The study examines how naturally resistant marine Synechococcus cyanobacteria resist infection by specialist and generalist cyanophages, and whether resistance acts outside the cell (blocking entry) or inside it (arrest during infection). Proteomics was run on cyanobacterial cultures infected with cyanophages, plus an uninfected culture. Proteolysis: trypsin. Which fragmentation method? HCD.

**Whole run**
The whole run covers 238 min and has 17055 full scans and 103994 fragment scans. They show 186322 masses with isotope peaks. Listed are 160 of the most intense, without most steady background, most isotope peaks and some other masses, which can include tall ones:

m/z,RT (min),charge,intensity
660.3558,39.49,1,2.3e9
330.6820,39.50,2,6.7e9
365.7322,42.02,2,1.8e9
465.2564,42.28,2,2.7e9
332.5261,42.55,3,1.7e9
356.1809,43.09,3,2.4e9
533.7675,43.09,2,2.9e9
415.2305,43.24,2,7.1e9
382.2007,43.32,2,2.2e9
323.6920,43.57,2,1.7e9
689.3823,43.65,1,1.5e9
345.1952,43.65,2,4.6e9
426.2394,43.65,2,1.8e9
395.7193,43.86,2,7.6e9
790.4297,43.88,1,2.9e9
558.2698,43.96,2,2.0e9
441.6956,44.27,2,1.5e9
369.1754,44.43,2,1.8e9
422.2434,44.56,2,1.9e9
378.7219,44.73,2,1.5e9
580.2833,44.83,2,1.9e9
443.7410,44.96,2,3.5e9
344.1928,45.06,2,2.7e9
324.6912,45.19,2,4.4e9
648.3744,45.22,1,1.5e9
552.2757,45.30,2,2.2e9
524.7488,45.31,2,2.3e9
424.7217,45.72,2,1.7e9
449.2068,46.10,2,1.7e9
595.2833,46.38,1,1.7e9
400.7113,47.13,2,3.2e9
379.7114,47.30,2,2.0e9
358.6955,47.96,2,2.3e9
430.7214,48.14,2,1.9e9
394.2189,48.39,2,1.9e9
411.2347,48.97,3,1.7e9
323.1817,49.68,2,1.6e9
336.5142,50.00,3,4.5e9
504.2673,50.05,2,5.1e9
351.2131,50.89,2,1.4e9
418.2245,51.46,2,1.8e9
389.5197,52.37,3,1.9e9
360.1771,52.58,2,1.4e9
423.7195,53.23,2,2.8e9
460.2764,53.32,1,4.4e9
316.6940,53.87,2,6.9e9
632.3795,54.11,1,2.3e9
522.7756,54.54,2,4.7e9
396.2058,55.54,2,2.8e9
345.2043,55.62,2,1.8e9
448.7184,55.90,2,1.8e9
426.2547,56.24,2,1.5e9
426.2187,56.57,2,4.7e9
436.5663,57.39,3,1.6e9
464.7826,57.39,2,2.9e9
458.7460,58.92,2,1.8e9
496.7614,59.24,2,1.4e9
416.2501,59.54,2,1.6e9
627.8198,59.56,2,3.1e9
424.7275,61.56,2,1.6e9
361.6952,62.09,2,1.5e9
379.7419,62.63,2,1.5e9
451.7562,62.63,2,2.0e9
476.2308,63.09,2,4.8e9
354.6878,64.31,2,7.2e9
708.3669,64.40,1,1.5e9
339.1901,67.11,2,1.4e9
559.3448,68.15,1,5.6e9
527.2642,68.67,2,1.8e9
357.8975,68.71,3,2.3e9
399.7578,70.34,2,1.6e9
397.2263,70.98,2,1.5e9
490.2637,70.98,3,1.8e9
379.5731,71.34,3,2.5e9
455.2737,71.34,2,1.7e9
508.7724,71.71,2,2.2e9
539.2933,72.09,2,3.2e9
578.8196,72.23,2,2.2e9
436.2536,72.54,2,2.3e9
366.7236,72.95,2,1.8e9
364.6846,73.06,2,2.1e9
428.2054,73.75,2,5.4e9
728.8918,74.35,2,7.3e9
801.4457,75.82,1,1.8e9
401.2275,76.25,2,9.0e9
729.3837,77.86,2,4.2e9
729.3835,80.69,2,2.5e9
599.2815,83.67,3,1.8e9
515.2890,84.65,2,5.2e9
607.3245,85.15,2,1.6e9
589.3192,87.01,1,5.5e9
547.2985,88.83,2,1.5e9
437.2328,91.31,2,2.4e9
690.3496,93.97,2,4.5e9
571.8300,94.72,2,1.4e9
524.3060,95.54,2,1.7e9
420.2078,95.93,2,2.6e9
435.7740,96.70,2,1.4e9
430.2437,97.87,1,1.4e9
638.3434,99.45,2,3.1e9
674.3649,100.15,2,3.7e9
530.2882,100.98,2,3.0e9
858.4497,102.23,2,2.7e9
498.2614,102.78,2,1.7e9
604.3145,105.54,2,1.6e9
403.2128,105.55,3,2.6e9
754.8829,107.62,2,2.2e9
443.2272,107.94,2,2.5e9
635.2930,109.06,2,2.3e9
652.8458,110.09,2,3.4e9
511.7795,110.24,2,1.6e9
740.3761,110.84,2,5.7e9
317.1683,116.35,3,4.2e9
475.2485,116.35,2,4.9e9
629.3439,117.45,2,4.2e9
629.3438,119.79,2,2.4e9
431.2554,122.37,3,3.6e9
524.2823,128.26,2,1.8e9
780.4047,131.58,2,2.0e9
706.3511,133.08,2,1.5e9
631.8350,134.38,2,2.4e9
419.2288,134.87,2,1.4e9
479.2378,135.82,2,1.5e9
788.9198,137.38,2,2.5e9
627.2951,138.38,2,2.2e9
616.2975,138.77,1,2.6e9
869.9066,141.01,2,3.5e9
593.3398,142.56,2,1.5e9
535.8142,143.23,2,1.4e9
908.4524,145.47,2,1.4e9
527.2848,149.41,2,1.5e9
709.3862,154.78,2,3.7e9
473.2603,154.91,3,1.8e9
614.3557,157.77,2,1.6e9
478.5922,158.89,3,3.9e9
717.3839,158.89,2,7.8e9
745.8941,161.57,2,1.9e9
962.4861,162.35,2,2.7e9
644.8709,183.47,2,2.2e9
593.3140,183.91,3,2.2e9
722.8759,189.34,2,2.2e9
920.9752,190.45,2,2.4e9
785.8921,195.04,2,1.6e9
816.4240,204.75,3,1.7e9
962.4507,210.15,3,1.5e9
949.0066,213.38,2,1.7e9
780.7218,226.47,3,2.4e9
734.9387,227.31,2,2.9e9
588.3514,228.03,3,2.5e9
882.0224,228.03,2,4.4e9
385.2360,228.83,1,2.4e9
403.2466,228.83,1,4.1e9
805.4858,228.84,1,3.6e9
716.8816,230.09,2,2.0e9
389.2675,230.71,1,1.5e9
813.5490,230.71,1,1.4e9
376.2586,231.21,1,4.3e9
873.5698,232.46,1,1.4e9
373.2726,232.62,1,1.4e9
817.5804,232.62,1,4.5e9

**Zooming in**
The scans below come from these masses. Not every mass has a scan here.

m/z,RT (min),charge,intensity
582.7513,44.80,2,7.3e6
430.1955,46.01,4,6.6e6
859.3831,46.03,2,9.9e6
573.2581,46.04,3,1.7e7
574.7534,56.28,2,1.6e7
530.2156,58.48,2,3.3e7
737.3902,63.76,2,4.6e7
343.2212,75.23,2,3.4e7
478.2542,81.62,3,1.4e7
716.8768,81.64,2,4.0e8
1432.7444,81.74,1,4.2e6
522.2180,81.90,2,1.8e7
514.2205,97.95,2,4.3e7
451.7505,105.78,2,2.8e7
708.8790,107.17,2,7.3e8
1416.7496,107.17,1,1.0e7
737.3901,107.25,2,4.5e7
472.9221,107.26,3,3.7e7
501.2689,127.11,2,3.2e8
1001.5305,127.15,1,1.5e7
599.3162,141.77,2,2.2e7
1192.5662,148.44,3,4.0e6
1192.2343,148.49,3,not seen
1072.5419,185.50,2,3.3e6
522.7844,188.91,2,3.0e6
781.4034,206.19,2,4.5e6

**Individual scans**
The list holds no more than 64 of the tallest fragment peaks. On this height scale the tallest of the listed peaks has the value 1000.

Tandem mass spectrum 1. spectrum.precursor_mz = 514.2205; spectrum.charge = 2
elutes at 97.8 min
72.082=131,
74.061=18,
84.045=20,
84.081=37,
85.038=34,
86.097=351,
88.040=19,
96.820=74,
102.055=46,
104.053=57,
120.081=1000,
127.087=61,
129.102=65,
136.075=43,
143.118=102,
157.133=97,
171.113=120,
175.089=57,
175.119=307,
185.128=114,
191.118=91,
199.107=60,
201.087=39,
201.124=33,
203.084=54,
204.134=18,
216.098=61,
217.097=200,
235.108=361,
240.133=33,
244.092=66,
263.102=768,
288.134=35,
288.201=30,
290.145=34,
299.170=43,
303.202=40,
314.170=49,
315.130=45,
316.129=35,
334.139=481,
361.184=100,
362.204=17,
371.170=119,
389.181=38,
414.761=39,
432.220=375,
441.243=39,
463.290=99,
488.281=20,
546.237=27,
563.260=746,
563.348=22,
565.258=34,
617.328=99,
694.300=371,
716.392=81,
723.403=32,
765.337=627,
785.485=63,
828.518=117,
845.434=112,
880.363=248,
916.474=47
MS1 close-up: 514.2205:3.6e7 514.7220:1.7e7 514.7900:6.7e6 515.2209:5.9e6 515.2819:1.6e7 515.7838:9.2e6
Rank 1: FDAMMAADR (confidence 99%)
Peak identities: 88.04 -> Imm-D, 104.05 -> Imm-M, 120.08 -> Imm-F, 175.09 -> internal AM-CO, 175.12 -> y1, 203.08 -> internal AM, 235.11 -> a2, 263.10 -> b2, 290.15 -> y2, 316.13 -> b3-H2O, 334.14 -> b3, 361.18 -> y3, 432.22 -> y4, 546.24 -> y5-NH3, 563.26 -> y5, 694.30 -> y6, 765.34 -> y7, 880.36 -> y8

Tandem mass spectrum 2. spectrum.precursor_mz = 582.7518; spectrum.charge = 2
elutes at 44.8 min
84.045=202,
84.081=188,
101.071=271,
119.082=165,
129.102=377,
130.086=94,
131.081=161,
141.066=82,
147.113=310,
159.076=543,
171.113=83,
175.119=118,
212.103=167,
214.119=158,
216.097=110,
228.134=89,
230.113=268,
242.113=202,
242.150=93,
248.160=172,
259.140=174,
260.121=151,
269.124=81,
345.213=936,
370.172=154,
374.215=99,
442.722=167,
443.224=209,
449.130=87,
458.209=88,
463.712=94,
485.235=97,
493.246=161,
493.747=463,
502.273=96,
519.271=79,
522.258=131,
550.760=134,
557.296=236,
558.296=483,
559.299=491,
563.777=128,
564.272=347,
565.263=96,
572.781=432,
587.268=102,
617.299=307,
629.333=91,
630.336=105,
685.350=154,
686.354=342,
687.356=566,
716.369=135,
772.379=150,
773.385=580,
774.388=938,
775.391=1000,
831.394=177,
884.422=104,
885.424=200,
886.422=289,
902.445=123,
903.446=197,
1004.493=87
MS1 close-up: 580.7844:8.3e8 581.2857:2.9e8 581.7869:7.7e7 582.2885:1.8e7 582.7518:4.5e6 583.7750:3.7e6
Rank 1: ADM(+15.99)DVDQAQR (confidence 90%)
Peak identities: 84.05 -> Imm-Q-NH3, 101.07 -> Imm-Q, 159.08 -> a2, 175.12 -> y1, 374.22 -> y3, 449.13 -> b4, 502.27 -> y4, 617.30 -> y5, 716.37 -> y6, 831.39 -> y7

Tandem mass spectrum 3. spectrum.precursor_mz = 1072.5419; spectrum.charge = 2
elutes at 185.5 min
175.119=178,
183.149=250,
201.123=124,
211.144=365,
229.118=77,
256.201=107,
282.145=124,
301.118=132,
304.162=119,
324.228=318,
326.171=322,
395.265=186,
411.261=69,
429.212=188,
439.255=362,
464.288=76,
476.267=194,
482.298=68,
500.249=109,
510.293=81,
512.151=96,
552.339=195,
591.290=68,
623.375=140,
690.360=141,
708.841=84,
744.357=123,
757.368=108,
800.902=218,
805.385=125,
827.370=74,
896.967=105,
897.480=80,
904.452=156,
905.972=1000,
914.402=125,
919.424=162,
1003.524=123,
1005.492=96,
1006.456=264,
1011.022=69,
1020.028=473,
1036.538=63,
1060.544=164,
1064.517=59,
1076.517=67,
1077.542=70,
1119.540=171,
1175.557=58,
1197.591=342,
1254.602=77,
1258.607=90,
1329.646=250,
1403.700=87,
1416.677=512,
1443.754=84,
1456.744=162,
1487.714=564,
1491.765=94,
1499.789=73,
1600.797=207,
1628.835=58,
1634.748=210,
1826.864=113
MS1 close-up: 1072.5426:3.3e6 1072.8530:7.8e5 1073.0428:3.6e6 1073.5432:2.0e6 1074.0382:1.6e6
Rank 1: no peptide assigned

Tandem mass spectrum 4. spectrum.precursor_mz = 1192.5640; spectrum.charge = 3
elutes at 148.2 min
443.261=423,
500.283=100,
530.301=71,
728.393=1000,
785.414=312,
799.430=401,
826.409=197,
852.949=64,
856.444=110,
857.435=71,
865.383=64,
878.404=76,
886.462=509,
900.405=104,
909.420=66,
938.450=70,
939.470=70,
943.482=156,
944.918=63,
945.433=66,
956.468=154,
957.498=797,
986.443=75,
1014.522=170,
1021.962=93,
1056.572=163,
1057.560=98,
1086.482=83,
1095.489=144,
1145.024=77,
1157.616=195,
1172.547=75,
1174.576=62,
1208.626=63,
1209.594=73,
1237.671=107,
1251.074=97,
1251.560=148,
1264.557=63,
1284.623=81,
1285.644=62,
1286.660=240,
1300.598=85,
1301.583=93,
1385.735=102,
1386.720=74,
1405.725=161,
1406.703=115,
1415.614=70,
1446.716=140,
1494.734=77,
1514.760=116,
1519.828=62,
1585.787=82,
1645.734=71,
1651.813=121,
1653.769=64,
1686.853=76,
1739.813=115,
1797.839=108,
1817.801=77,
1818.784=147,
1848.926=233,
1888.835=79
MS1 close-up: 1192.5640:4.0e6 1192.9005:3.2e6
Rank 1: AADPK(+58.01)DTTVTDENTETAATAEVETVASAPTSPAQK (confidence 30%)
Peak identities: 443.26 -> y4, 728.39 -> y7, 799.43 -> y8, 865.38 -> b16-H2O++, 886.46 -> y9, 957.50 -> y10, 1056.57 -> y11, 1157.62 -> y12, 1251.07 -> y25-NH3++, 1251.56 -> b24-H2O++, 1286.66 -> y13, 1301.58 -> b25-NH3++, 1385.74 -> y14, 1514.76 -> y15, 1686.85 -> y17, 1818.78 -> b17

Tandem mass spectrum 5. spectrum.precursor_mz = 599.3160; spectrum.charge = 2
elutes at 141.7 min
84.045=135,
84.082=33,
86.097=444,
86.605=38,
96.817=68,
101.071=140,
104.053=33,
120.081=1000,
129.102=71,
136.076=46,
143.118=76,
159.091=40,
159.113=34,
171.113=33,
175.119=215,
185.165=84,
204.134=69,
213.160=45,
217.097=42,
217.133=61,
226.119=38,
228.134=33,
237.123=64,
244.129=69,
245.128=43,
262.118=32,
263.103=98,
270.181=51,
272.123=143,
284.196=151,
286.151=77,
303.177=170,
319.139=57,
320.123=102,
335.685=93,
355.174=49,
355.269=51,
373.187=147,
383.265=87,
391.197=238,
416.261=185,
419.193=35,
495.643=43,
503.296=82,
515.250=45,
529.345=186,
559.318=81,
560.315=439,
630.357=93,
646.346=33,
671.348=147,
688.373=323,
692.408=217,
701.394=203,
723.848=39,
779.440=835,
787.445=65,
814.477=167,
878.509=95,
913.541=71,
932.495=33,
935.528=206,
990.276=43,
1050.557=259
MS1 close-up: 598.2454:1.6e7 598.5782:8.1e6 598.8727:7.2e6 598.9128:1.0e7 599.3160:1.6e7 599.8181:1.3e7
Rank 1: FN(+0.98)GVSYIIQR (confidence 99%)
Peak identities: 84.05 -> Imm-Q-NH3, 86.10 -> Imm-L/I, 101.07 -> Imm-Q, 120.08 -> Imm-F, 136.08 -> Imm-Y, 175.12 -> y1, 226.12 -> internal GVS-H2O, 244.13 -> internal GVS, 263.10 -> b2, 272.12 -> internal N(+0.98)GV, 286.15 -> y2-NH3, 303.18 -> y2, 320.12 -> b3, 391.20 -> a4, 416.26 -> y3, 419.19 -> b4, 529.35 -> y4, 692.41 -> y5, 779.44 -> y6, 878.51 -> y7, 935.53 -> y8, 1050.56 -> y9

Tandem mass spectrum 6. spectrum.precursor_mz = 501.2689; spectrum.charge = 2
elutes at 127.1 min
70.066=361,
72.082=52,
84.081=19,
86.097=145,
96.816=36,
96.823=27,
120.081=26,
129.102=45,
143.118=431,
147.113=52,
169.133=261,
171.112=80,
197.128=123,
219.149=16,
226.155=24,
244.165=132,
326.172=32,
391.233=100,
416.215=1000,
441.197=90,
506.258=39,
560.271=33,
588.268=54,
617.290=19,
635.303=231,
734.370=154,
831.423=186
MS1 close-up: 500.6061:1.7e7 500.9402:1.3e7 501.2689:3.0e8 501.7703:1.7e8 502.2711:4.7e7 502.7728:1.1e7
Rank 1: GLPVEDFPK (confidence 99%)
Peak identities: 70.07 -> Imm-P, 72.08 -> Imm-V, 84.08 -> Imm-K-NH3, 86.10 -> Imm-L/I, 120.08 -> Imm-F, 129.10 -> y1-H2O, 143.12 -> a2, 147.11 -> y1, 169.13 -> internal PV-CO, 171.11 -> b2, 197.13 -> internal PV, 226.16 -> y2-H2O, 244.17 -> y2, 326.17 -> internal PVE, 391.23 -> y3, 416.22 -> y7++, 441.20 -> internal PVED, 506.26 -> y4, 588.27 -> internal PVEDF, 617.29 -> y5-H2O, 635.30 -> y5, 734.37 -> y6, 831.42 -> y7

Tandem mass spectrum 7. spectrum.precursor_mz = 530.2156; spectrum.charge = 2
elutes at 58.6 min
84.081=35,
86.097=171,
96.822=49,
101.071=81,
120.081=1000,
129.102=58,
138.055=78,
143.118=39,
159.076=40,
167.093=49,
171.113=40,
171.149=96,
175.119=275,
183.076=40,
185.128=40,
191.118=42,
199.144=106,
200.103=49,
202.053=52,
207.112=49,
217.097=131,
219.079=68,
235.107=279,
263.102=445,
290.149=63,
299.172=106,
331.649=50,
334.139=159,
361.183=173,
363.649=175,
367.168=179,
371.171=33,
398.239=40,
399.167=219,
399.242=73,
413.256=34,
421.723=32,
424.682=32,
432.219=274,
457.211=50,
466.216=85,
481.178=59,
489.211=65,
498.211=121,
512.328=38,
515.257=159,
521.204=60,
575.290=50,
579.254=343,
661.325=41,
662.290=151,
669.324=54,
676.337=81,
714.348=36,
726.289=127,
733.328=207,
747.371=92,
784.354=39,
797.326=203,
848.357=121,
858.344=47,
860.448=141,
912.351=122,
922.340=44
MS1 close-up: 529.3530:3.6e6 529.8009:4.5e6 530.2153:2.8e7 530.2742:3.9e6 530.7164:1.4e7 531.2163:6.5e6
Compared with scan 1, the neutral mass is about 31.99 Da heavier. Recurring here: scan 1's b2, b3, y1, y2, y3 and y4. Moved by the same mass: that scan's y6 to 726.29, y7 to 797.33, y8 to 912.35.
Rank 1: FDAM(+15.99)M(+15.99)AADR (confidence 99%)
Peak identities: 120.08 -> Imm-F, 175.12 -> y1, 219.08 -> internal AM(+15.99), 235.11 -> a2, 263.10 -> b2, 290.15 -> y2, 331.65 -> y6-CH4SO++, 334.14 -> b3, 361.18 -> y3, 363.65 -> y6++, 367.17 -> y7-CH4SO++, 399.17 -> y7++, 432.22 -> y4, 481.18 -> b4, 515.26 -> y5-CH4SO, 521.20 -> p-H2O++, 579.25 -> y5, 662.29 -> y6-CH4SO, 726.29 -> y6, 733.33 -> y7-CH4SO, 797.33 -> y7, 848.36 -> y8-CH4SO, 912.35 -> y8

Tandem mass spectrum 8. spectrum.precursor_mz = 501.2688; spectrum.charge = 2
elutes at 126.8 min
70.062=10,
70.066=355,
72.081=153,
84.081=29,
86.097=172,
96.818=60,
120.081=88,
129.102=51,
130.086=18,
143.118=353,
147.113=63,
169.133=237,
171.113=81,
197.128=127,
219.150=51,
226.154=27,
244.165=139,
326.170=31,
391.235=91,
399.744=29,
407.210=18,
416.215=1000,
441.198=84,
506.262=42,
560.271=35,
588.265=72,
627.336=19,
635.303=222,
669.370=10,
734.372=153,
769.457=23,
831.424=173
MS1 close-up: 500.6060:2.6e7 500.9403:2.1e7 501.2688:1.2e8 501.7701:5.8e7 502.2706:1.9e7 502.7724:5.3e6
Same precursor as scan 6 and at about the same time. Shared peaks include scan 6's y1, y2, y3, y4, y5, y6, y7 and y7++.
Rank 1: GLPVEDFPK (confidence 99%)
Peak identities: 70.07 -> Imm-P, 72.08 -> Imm-V, 84.08 -> Imm-K-NH3, 86.10 -> Imm-L/I, 120.08 -> Imm-F, 129.10 -> y1-H2O, 130.09 -> y1-NH3, 143.12 -> a2, 147.11 -> y1, 169.13 -> internal PV-CO, 171.11 -> b2, 197.13 -> internal PV, 226.15 -> y2-H2O, 244.17 -> y2, 326.17 -> internal PVE, 391.24 -> y3, 407.21 -> y7-H2O++, 416.22 -> y7++, 441.20 -> internal PVED, 506.26 -> y4, 588.27 -> internal PVEDF, 635.30 -> y5, 734.37 -> y6, 831.42 -> y7

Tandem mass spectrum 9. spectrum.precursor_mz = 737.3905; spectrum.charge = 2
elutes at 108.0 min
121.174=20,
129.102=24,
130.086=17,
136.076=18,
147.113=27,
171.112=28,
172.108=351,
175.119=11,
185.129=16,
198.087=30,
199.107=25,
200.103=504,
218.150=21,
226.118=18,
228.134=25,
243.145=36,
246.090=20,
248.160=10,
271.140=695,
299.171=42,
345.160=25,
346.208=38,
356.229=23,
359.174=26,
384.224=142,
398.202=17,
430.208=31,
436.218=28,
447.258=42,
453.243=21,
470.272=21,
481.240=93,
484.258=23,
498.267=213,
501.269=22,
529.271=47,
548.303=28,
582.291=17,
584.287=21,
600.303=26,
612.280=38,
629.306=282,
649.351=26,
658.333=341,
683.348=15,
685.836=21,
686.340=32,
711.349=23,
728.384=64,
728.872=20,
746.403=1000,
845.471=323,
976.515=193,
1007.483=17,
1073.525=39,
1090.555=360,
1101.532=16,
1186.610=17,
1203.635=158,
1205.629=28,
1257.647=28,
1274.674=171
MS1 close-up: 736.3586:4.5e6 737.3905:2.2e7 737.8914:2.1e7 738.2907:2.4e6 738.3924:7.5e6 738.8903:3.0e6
Rank 1: (+57.02)-AAALNMVPTTTGAAK (confidence 60%)
Peak identities: 129.10 -> y1-H2O, 130.09 -> y1-NH3, 147.11 -> y1, 171.11 -> internal PT-CO, 172.11 -> a2, 185.13 -> internal AL, 199.11 -> internal PT, 200.10 -> b2, 218.15 -> y2, 228.13 -> internal LN, 243.15 -> a3, 246.09 -> internal NM, 271.14 -> b3, 299.17 -> internal ALN, 345.16 -> internal NMV, 346.21 -> y4, 356.23 -> a4, 359.17 -> internal LNM, 384.22 -> b4, 430.21 -> internal ALNM, 447.26 -> y5, 470.27 -> a5, 481.24 -> b5-NH3, 498.27 -> b5, 548.30 -> y6, 612.28 -> b6-NH3, 629.31 -> b6, 649.35 -> y7, 711.35 -> b7-NH3, 728.87 -> p-NH3++, 746.40 -> y8, 845.47 -> y9, 976.52 -> y10, 1073.53 -> y11-NH3, 1090.56 -> y11, 1186.61 -> y12-NH3, 1203.64 -> y12, 1257.65 -> y13-NH3, 1274.67 -> y13

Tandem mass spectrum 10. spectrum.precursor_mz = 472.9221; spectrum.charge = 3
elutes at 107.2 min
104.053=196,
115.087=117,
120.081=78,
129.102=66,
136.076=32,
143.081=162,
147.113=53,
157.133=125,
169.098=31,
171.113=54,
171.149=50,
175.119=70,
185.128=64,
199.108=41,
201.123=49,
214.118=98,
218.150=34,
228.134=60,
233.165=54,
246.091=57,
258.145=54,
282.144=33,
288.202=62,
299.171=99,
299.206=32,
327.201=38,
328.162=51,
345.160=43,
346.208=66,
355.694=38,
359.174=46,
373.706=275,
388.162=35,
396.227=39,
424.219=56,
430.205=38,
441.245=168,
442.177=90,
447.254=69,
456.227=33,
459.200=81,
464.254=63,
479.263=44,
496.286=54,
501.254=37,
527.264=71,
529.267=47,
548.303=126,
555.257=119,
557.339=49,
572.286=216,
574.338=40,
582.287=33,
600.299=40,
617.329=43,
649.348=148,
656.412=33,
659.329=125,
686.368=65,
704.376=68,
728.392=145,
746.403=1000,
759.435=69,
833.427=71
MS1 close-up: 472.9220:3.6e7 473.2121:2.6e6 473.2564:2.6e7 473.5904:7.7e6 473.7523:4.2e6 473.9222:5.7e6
Rank 1: AAALNMVPTTTGAAK (confidence 99%)
Peak identities: 104.05 -> Imm-M, 115.09 -> a2, 129.10 -> y1-H2O, 143.08 -> b2, 147.11 -> y1, 157.13 -> internal AL-CO, 171.11 -> internal PT-CO, 185.13 -> internal AL, 199.11 -> internal PT, 201.12 -> y2-NH3, 214.12 -> b3, 218.15 -> y2, 228.13 -> internal LN, 246.09 -> internal NM, 299.17 -> internal ALN, 299.21 -> a4, 327.20 -> b4, 345.16 -> internal NMV, 346.21 -> y4, 359.17 -> internal LNM, 373.71 -> y8++, 424.22 -> b5-NH3, 441.25 -> b5, 447.25 -> y5, 548.30 -> y6, 555.26 -> b6-NH3, 572.29 -> b6, 649.35 -> y7, 728.39 -> y8-H2O, 746.40 -> y8

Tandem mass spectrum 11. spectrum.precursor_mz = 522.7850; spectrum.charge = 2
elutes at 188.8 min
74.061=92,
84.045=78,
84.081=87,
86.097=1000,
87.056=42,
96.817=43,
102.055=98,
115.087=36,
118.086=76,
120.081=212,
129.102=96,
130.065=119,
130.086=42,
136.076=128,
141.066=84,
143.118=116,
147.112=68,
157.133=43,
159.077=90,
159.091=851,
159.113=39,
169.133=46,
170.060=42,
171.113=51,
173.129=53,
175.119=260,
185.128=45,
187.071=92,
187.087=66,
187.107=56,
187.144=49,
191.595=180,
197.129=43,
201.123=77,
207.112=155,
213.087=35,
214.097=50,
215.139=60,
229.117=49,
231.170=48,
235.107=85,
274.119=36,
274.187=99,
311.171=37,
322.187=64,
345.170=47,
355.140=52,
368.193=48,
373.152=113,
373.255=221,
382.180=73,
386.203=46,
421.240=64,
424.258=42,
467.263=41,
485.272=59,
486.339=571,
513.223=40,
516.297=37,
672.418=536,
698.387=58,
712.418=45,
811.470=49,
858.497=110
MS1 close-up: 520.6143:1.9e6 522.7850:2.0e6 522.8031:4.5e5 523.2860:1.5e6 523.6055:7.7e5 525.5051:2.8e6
Rank 1: no reliable match

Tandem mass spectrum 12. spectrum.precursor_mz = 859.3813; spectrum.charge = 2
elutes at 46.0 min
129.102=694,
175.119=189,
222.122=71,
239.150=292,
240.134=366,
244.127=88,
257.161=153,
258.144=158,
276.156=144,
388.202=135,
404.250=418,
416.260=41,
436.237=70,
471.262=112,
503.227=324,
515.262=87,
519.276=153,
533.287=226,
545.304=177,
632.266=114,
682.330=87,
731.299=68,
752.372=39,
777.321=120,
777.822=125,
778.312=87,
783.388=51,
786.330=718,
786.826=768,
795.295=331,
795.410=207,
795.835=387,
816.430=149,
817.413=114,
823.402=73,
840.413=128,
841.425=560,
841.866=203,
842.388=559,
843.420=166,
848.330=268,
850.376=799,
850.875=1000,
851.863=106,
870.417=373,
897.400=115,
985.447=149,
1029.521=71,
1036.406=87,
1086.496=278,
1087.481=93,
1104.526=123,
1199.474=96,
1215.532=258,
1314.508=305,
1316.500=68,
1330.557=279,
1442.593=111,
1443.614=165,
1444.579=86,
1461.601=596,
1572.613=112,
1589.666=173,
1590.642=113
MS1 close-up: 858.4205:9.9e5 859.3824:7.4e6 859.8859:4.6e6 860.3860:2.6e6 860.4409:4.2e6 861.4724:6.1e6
Rank 1: KQMDETDSTYDKEK (confidence 99%)
Peak identities: 129.10 -> y1-H2O, 239.15 -> b2-H2O, 240.13 -> b2-NH3, 244.13 -> internal DK, 257.16 -> b2, 258.14 -> y2-H2O, 276.16 -> y2, 388.20 -> b3, 404.25 -> y3, 503.23 -> b4, 519.28 -> y4, 632.27 -> b5, 682.33 -> y5, 731.30 -> y12++, 777.32 -> b13-H2O++, 777.82 -> b13-NH3++, 783.39 -> y6, 786.33 -> b13++, 786.83 -> y13-NH3++, 848.33 -> b7, 850.38 -> p-H2O++, 850.88 -> p-NH3++, 870.42 -> y7, 985.45 -> y8, 1036.41 -> b9, 1086.50 -> y9, 1199.47 -> b10, 1215.53 -> y10, 1314.51 -> b11, 1330.56 -> y11, 1442.59 -> b12, 1443.61 -> y12-H2O, 1444.58 -> y12-NH3, 1461.60 -> y12, 1572.61 -> y13-NH3, 1589.67 -> y13

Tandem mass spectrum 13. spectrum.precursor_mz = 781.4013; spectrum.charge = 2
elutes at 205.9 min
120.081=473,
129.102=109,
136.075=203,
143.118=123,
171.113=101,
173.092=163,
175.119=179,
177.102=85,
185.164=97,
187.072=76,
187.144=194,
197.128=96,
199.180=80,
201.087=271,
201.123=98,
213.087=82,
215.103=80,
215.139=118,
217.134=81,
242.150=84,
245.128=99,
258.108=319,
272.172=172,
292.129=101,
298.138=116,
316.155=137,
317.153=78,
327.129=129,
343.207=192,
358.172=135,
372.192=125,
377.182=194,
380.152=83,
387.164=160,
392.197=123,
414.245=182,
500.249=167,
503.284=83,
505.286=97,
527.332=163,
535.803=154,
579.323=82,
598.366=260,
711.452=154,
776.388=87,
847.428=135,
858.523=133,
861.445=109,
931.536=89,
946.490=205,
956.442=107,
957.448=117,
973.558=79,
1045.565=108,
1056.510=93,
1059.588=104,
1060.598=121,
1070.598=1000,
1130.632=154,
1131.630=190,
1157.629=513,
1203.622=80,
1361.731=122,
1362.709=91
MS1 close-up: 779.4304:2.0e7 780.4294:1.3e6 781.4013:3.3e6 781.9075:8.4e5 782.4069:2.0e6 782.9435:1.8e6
Rank 1: AEGFSPDFLALAAPR (confidence 99%)
Peak identities: 120.08 -> Imm-F, 173.09 -> a2, 175.12 -> y1, 187.07 -> internal EG, 201.09 -> b2, 213.09 -> internal PD, 258.11 -> b3, 272.17 -> y2, 292.13 -> internal GFS, 343.21 -> y3, 387.16 -> b4-H2O, 414.25 -> y4, 527.33 -> y5, 535.80 -> y10++, 579.32 -> y11++, 598.37 -> y6, 711.45 -> y7, 858.52 -> y8, 1070.60 -> y10, 1157.63 -> y11, 1361.73 -> y13

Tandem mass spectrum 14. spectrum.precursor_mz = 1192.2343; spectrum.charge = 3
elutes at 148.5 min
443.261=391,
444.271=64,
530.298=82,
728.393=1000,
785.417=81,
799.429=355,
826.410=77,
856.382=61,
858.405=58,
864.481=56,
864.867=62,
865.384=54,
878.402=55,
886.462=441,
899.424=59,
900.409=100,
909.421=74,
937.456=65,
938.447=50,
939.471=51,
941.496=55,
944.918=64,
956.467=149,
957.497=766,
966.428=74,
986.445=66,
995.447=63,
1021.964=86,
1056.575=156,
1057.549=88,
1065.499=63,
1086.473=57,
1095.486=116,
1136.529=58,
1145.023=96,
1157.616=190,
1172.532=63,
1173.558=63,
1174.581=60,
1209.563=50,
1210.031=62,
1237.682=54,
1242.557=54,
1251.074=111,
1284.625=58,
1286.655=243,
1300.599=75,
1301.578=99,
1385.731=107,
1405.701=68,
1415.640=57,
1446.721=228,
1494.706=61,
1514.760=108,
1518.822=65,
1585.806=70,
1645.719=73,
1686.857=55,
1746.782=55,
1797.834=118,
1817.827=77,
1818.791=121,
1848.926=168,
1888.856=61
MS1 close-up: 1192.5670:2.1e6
Rank 1: AADPK(+57.02)DTTVTDENTETAATAEVETVASAPTSPAQK (confidence 30%); AADPKD(+57.02)TTVTDENTETAATAEVETVASAPTSPAQK (confidence 10%); AAD(+57.02)PKDTTVTDENTETAATAEVETVASAPTSPAQK (confidence 10%); (+57.02)-AADPKDTTVTDENTETAATAEVETVASAPTSPAQK (confidence 5%)
The site of the modification is ambiguous.
Peak identities for the first candidate: 443.26 -> y4, 530.30 -> y5, 728.39 -> y7, 799.43 -> y8, 865.38 -> b16-NH3++, 886.46 -> y9, 900.41 -> b17-H2O++, 938.45 -> b9-H2O, 944.92 -> b18++, 956.47 -> b9, 957.50 -> y10, 986.45 -> b19-H2O++, 995.45 -> b19++, 1021.96 -> b20-H2O++, 1056.58 -> y11, 1086.47 -> b21-H2O++, 1095.49 -> b21++, 1145.02 -> b22++, 1157.62 -> y12, 1172.53 -> b11, 1251.07 -> b24-H2O++, 1286.66 -> y13, 1300.60 -> b25-H2O++, 1301.58 -> b12, 1385.73 -> y14, 1415.64 -> b13, 1514.76 -> y15, 1585.81 -> y16, 1645.72 -> b15, 1686.86 -> y17, 1746.78 -> b16, 1817.83 -> b17, 1888.86 -> b18

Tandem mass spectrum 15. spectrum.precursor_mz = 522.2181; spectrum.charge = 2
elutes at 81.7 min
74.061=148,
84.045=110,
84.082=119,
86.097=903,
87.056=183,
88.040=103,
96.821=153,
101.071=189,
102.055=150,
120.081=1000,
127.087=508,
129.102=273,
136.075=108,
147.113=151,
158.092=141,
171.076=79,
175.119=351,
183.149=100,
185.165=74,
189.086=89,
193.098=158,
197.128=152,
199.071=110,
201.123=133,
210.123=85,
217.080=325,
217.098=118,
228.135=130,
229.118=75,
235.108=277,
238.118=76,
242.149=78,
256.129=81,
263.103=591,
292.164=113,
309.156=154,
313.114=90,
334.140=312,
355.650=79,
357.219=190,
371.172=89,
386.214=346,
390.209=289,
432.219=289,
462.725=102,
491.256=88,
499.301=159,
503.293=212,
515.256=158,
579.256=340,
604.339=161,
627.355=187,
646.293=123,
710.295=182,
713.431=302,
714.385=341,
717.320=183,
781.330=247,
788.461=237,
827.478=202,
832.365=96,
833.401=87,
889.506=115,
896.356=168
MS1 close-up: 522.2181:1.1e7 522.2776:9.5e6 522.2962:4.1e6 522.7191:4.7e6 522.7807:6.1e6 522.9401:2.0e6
Against scan 7, the neutral mass is about 15.99 Da lighter. The peaks in common include scan 7's b2, b3, y1, y4 and y5. Shifted by that mass, divided by the ion's charge: scan 7's y6 to 710.30, y6++ to 355.65, y7 to 781.33, y8 to 896.36.
Rank 1: FDAMM(+15.99)AADR (confidence 98%)
Peak identities: 88.04 -> Imm-D, 120.08 -> Imm-F, 158.09 -> y1-NH3, 175.12 -> y1, 235.11 -> a2, 263.10 -> b2, 334.14 -> b3, 355.65 -> y6++, 432.22 -> y4, 515.26 -> y5-CH4SO, 579.26 -> y5, 646.29 -> y6-CH4SO, 710.30 -> y6, 781.33 -> y7, 832.37 -> y8-CH4SO, 896.36 -> y8
Probable second peptide in the scan: TDLSQIPNR (2+, m/z 522.28): 217.08 -> b2, 386.21 -> y3, 499.30 -> y4, 627.36 -> y5, 714.39 -> y6, 827.48 -> y7

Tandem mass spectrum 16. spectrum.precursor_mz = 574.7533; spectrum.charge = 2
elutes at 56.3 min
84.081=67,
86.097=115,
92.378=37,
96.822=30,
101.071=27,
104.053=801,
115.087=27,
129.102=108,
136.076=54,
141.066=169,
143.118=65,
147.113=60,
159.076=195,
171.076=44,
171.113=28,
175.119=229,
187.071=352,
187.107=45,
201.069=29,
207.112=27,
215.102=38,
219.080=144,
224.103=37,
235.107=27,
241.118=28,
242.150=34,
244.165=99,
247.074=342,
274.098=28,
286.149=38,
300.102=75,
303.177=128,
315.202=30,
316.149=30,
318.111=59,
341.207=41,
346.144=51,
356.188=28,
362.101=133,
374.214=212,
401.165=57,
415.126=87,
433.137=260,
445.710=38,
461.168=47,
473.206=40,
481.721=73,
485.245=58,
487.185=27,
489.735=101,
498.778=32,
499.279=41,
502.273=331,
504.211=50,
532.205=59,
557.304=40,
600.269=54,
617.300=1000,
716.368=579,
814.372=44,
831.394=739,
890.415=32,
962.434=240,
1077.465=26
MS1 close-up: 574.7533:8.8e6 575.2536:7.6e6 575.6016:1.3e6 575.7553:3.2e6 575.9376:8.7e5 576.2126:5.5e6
Compared with scan 2, the neutral mass is about 16.00 Da lighter. The peaks in common include that scan's y1, y3, y4, y5, y6 and y7. Shifted by that mass: scan 2's b4 to 433.14.
Rank 1: ADMDVDQAQR (confidence 99%)
Peak identities: 101.07 -> Imm-Q, 104.05 -> Imm-M, 159.08 -> a2, 175.12 -> y1, 187.07 -> b2, 187.11 -> internal DV-CO, 215.10 -> internal DV, 219.08 -> internal DM-CO, 247.07 -> internal DM, 286.15 -> y2-NH3, 300.10 -> b3-H2O, 303.18 -> y2, 318.11 -> b3, 346.14 -> internal MDV, 362.10 -> internal DMD, 374.21 -> y3, 415.13 -> b4-H2O, 433.14 -> b4, 461.17 -> internal DMDV, 473.21 -> y8-NH3++, 481.72 -> y8++, 485.25 -> y4-NH3, 502.27 -> y4, 504.21 -> a5, 532.21 -> b5, 600.27 -> y5-NH3, 617.30 -> y5, 716.37 -> y6, 814.37 -> y7-NH3, 831.39 -> y7, 962.43 -> y8, 1077.47 -> y9

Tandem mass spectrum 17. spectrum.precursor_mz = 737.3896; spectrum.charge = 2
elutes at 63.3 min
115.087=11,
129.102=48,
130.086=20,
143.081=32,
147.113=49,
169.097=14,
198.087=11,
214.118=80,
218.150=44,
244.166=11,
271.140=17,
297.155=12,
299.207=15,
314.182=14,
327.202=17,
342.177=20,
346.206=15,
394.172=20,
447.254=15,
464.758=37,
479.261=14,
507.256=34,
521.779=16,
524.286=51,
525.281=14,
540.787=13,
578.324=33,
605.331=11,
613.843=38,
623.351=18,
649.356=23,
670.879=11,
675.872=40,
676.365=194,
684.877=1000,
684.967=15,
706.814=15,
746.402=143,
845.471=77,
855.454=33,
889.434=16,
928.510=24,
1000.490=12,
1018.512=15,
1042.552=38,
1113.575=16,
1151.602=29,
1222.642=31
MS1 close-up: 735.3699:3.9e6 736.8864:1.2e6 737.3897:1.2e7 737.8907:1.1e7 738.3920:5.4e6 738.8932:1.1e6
Rank 1: no confident match

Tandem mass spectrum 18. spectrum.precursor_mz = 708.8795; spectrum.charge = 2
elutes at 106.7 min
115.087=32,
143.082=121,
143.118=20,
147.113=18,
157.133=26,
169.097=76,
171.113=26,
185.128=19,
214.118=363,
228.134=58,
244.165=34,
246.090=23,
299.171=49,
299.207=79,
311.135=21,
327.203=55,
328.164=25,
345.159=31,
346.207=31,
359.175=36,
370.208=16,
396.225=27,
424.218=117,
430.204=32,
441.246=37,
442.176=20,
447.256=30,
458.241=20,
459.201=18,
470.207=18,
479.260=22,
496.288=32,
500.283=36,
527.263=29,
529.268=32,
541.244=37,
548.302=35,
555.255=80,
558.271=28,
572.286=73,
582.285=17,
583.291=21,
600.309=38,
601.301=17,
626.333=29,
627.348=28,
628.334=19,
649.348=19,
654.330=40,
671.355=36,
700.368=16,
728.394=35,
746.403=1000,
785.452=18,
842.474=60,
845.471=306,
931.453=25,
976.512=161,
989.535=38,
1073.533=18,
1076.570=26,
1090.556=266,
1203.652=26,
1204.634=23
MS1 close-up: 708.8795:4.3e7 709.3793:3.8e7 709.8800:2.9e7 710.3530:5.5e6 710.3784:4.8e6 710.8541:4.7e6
The same neutral mass as scan 10, in a different charge state and at about the same time. Recurring here: that scan's b5, b6, y1, y4, y5, y6, y7 and y8.
Rank 1: AAALNMVPTTTGAAK (confidence 99%)
Peak identities: 115.09 -> a2, 143.08 -> b2, 147.11 -> y1, 157.13 -> internal AL-CO, 185.13 -> internal AL, 214.12 -> b3, 228.13 -> internal LN, 246.09 -> internal NM, 299.17 -> internal ALN, 299.21 -> a4, 327.20 -> b4, 345.16 -> internal NMV, 346.21 -> y4, 359.18 -> internal LNM, 370.21 -> internal AALN, 424.22 -> b5-NH3, 441.25 -> b5, 447.26 -> y5, 458.24 -> internal LNMV, 548.30 -> y6, 555.26 -> b6-NH3, 572.29 -> b6, 649.35 -> y7, 654.33 -> b7-NH3, 671.36 -> b7, 700.37 -> p-NH3++, 728.39 -> y8-H2O, 746.40 -> y8, 845.47 -> y9, 976.51 -> y10, 1073.53 -> y11-NH3, 1090.56 -> y11

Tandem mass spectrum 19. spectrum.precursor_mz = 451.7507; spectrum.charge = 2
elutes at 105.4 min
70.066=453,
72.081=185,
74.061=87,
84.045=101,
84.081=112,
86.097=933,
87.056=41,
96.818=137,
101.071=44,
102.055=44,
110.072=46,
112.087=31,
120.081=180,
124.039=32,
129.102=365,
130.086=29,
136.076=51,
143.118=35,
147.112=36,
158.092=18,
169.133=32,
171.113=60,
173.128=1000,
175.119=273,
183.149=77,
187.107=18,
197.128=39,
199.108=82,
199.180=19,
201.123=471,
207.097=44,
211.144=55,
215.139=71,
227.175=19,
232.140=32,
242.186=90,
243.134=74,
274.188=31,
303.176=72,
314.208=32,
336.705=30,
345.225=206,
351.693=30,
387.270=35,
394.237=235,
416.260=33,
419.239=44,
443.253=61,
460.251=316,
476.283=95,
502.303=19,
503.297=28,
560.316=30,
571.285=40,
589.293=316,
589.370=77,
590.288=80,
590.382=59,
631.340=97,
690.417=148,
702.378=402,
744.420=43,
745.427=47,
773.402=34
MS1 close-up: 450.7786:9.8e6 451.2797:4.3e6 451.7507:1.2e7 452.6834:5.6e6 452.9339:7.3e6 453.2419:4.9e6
Rank 1: SLLEN(+0.98)GLR (confidence 99%)
Peak identities: 84.05 -> Imm-E-H2O, 86.10 -> Imm-L/I, 102.06 -> Imm-E, 112.09 -> Imm-R-NH3, 143.12 -> internal GL-CO, 158.09 -> y1-NH3, 171.11 -> internal GL, 173.13 -> a2, 175.12 -> y1, 199.18 -> internal LL-CO, 201.12 -> b2, 215.14 -> internal LE-CO, 227.18 -> internal LL, 243.13 -> internal LE, 314.21 -> b3, 345.23 -> y3, 351.69 -> y6++, 443.25 -> b4, 460.25 -> y4, 571.29 -> y5-H2O, 589.29 -> y5, 702.38 -> y6

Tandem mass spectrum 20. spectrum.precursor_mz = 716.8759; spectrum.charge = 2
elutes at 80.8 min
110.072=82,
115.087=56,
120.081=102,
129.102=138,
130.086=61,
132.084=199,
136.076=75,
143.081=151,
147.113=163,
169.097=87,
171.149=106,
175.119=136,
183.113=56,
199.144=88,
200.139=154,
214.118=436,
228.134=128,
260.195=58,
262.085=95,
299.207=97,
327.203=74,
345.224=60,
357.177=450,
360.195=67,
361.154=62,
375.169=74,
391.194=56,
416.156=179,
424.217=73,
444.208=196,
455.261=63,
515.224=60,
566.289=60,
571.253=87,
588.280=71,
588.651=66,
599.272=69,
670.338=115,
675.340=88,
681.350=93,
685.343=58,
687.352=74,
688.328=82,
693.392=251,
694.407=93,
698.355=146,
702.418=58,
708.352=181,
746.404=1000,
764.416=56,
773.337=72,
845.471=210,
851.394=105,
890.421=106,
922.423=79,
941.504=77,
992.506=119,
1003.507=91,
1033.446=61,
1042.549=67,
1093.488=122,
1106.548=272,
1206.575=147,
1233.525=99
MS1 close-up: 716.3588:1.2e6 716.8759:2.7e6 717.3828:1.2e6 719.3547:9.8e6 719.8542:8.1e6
Relative to scan 10, the neutral mass is about 15.99 Da heavier. Shared peaks include that scan's b2, b3, b4, y1 and y8. Shifted by that mass: that scan's b6 to 588.28.
Rank 1: AAALNM(+15.99)VPTTTGAAK (confidence 99%)
Peak identities: 115.09 -> a2, 129.10 -> y1-H2O, 130.09 -> y1-NH3, 143.08 -> b2, 147.11 -> y1, 200.14 -> y2-H2O, 214.12 -> b3, 299.21 -> a4, 327.20 -> b4, 361.15 -> internal NM(+15.99)V, 375.17 -> internal LNM(+15.99), 424.22 -> b5-NH3, 571.25 -> b6-NH3, 588.28 -> b6, 687.35 -> b7, 746.40 -> y8, 845.47 -> y9, 992.51 -> y10, 1042.55 -> y11-CH4SO, 1106.55 -> y11

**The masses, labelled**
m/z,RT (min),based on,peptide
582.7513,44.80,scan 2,ADM(+15.99)DVDQAQR
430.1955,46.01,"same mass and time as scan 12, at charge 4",KQMDETDSTYDKEK
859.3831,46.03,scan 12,KQMDETDSTYDKEK
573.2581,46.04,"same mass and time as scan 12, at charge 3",KQMDETDSTYDKEK
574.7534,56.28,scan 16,ADMDVDQAQR
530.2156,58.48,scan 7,FDAM(+15.99)M(+15.99)AADR
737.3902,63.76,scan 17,unknown
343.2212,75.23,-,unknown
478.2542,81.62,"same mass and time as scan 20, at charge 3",AAALNM(+15.99)VPTTTGAAK
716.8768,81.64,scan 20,AAALNM(+15.99)VPTTTGAAK
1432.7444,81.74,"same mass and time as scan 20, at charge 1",AAALNM(+15.99)VPTTTGAAK
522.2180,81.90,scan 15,FDAMM(+15.99)AADR
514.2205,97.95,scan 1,FDAMMAADR
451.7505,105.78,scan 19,SLLEN(+0.98)GLR
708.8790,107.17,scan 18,AAALNMVPTTTGAAK
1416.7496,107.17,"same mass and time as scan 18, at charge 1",AAALNMVPTTTGAAK
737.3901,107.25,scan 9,(+57.02)-AAALNMVPTTTGAAK (uncertain)
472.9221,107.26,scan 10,AAALNMVPTTTGAAK
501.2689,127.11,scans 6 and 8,GLPVEDFPK
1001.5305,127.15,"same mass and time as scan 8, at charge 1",GLPVEDFPK
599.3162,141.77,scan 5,FN(+0.98)GVSYIIQR
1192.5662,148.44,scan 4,AADPK(+58.01)DTTVTDENTETAATAEVETVASAPTSPAQK (only a guess)
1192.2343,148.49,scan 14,AADPK(+57.02)DTTVTDENTETAATAEVETVASAPTSPAQK (only a guess)
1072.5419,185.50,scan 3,unknown
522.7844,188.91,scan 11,unknown
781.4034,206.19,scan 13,AEGFSPDFLALAAPR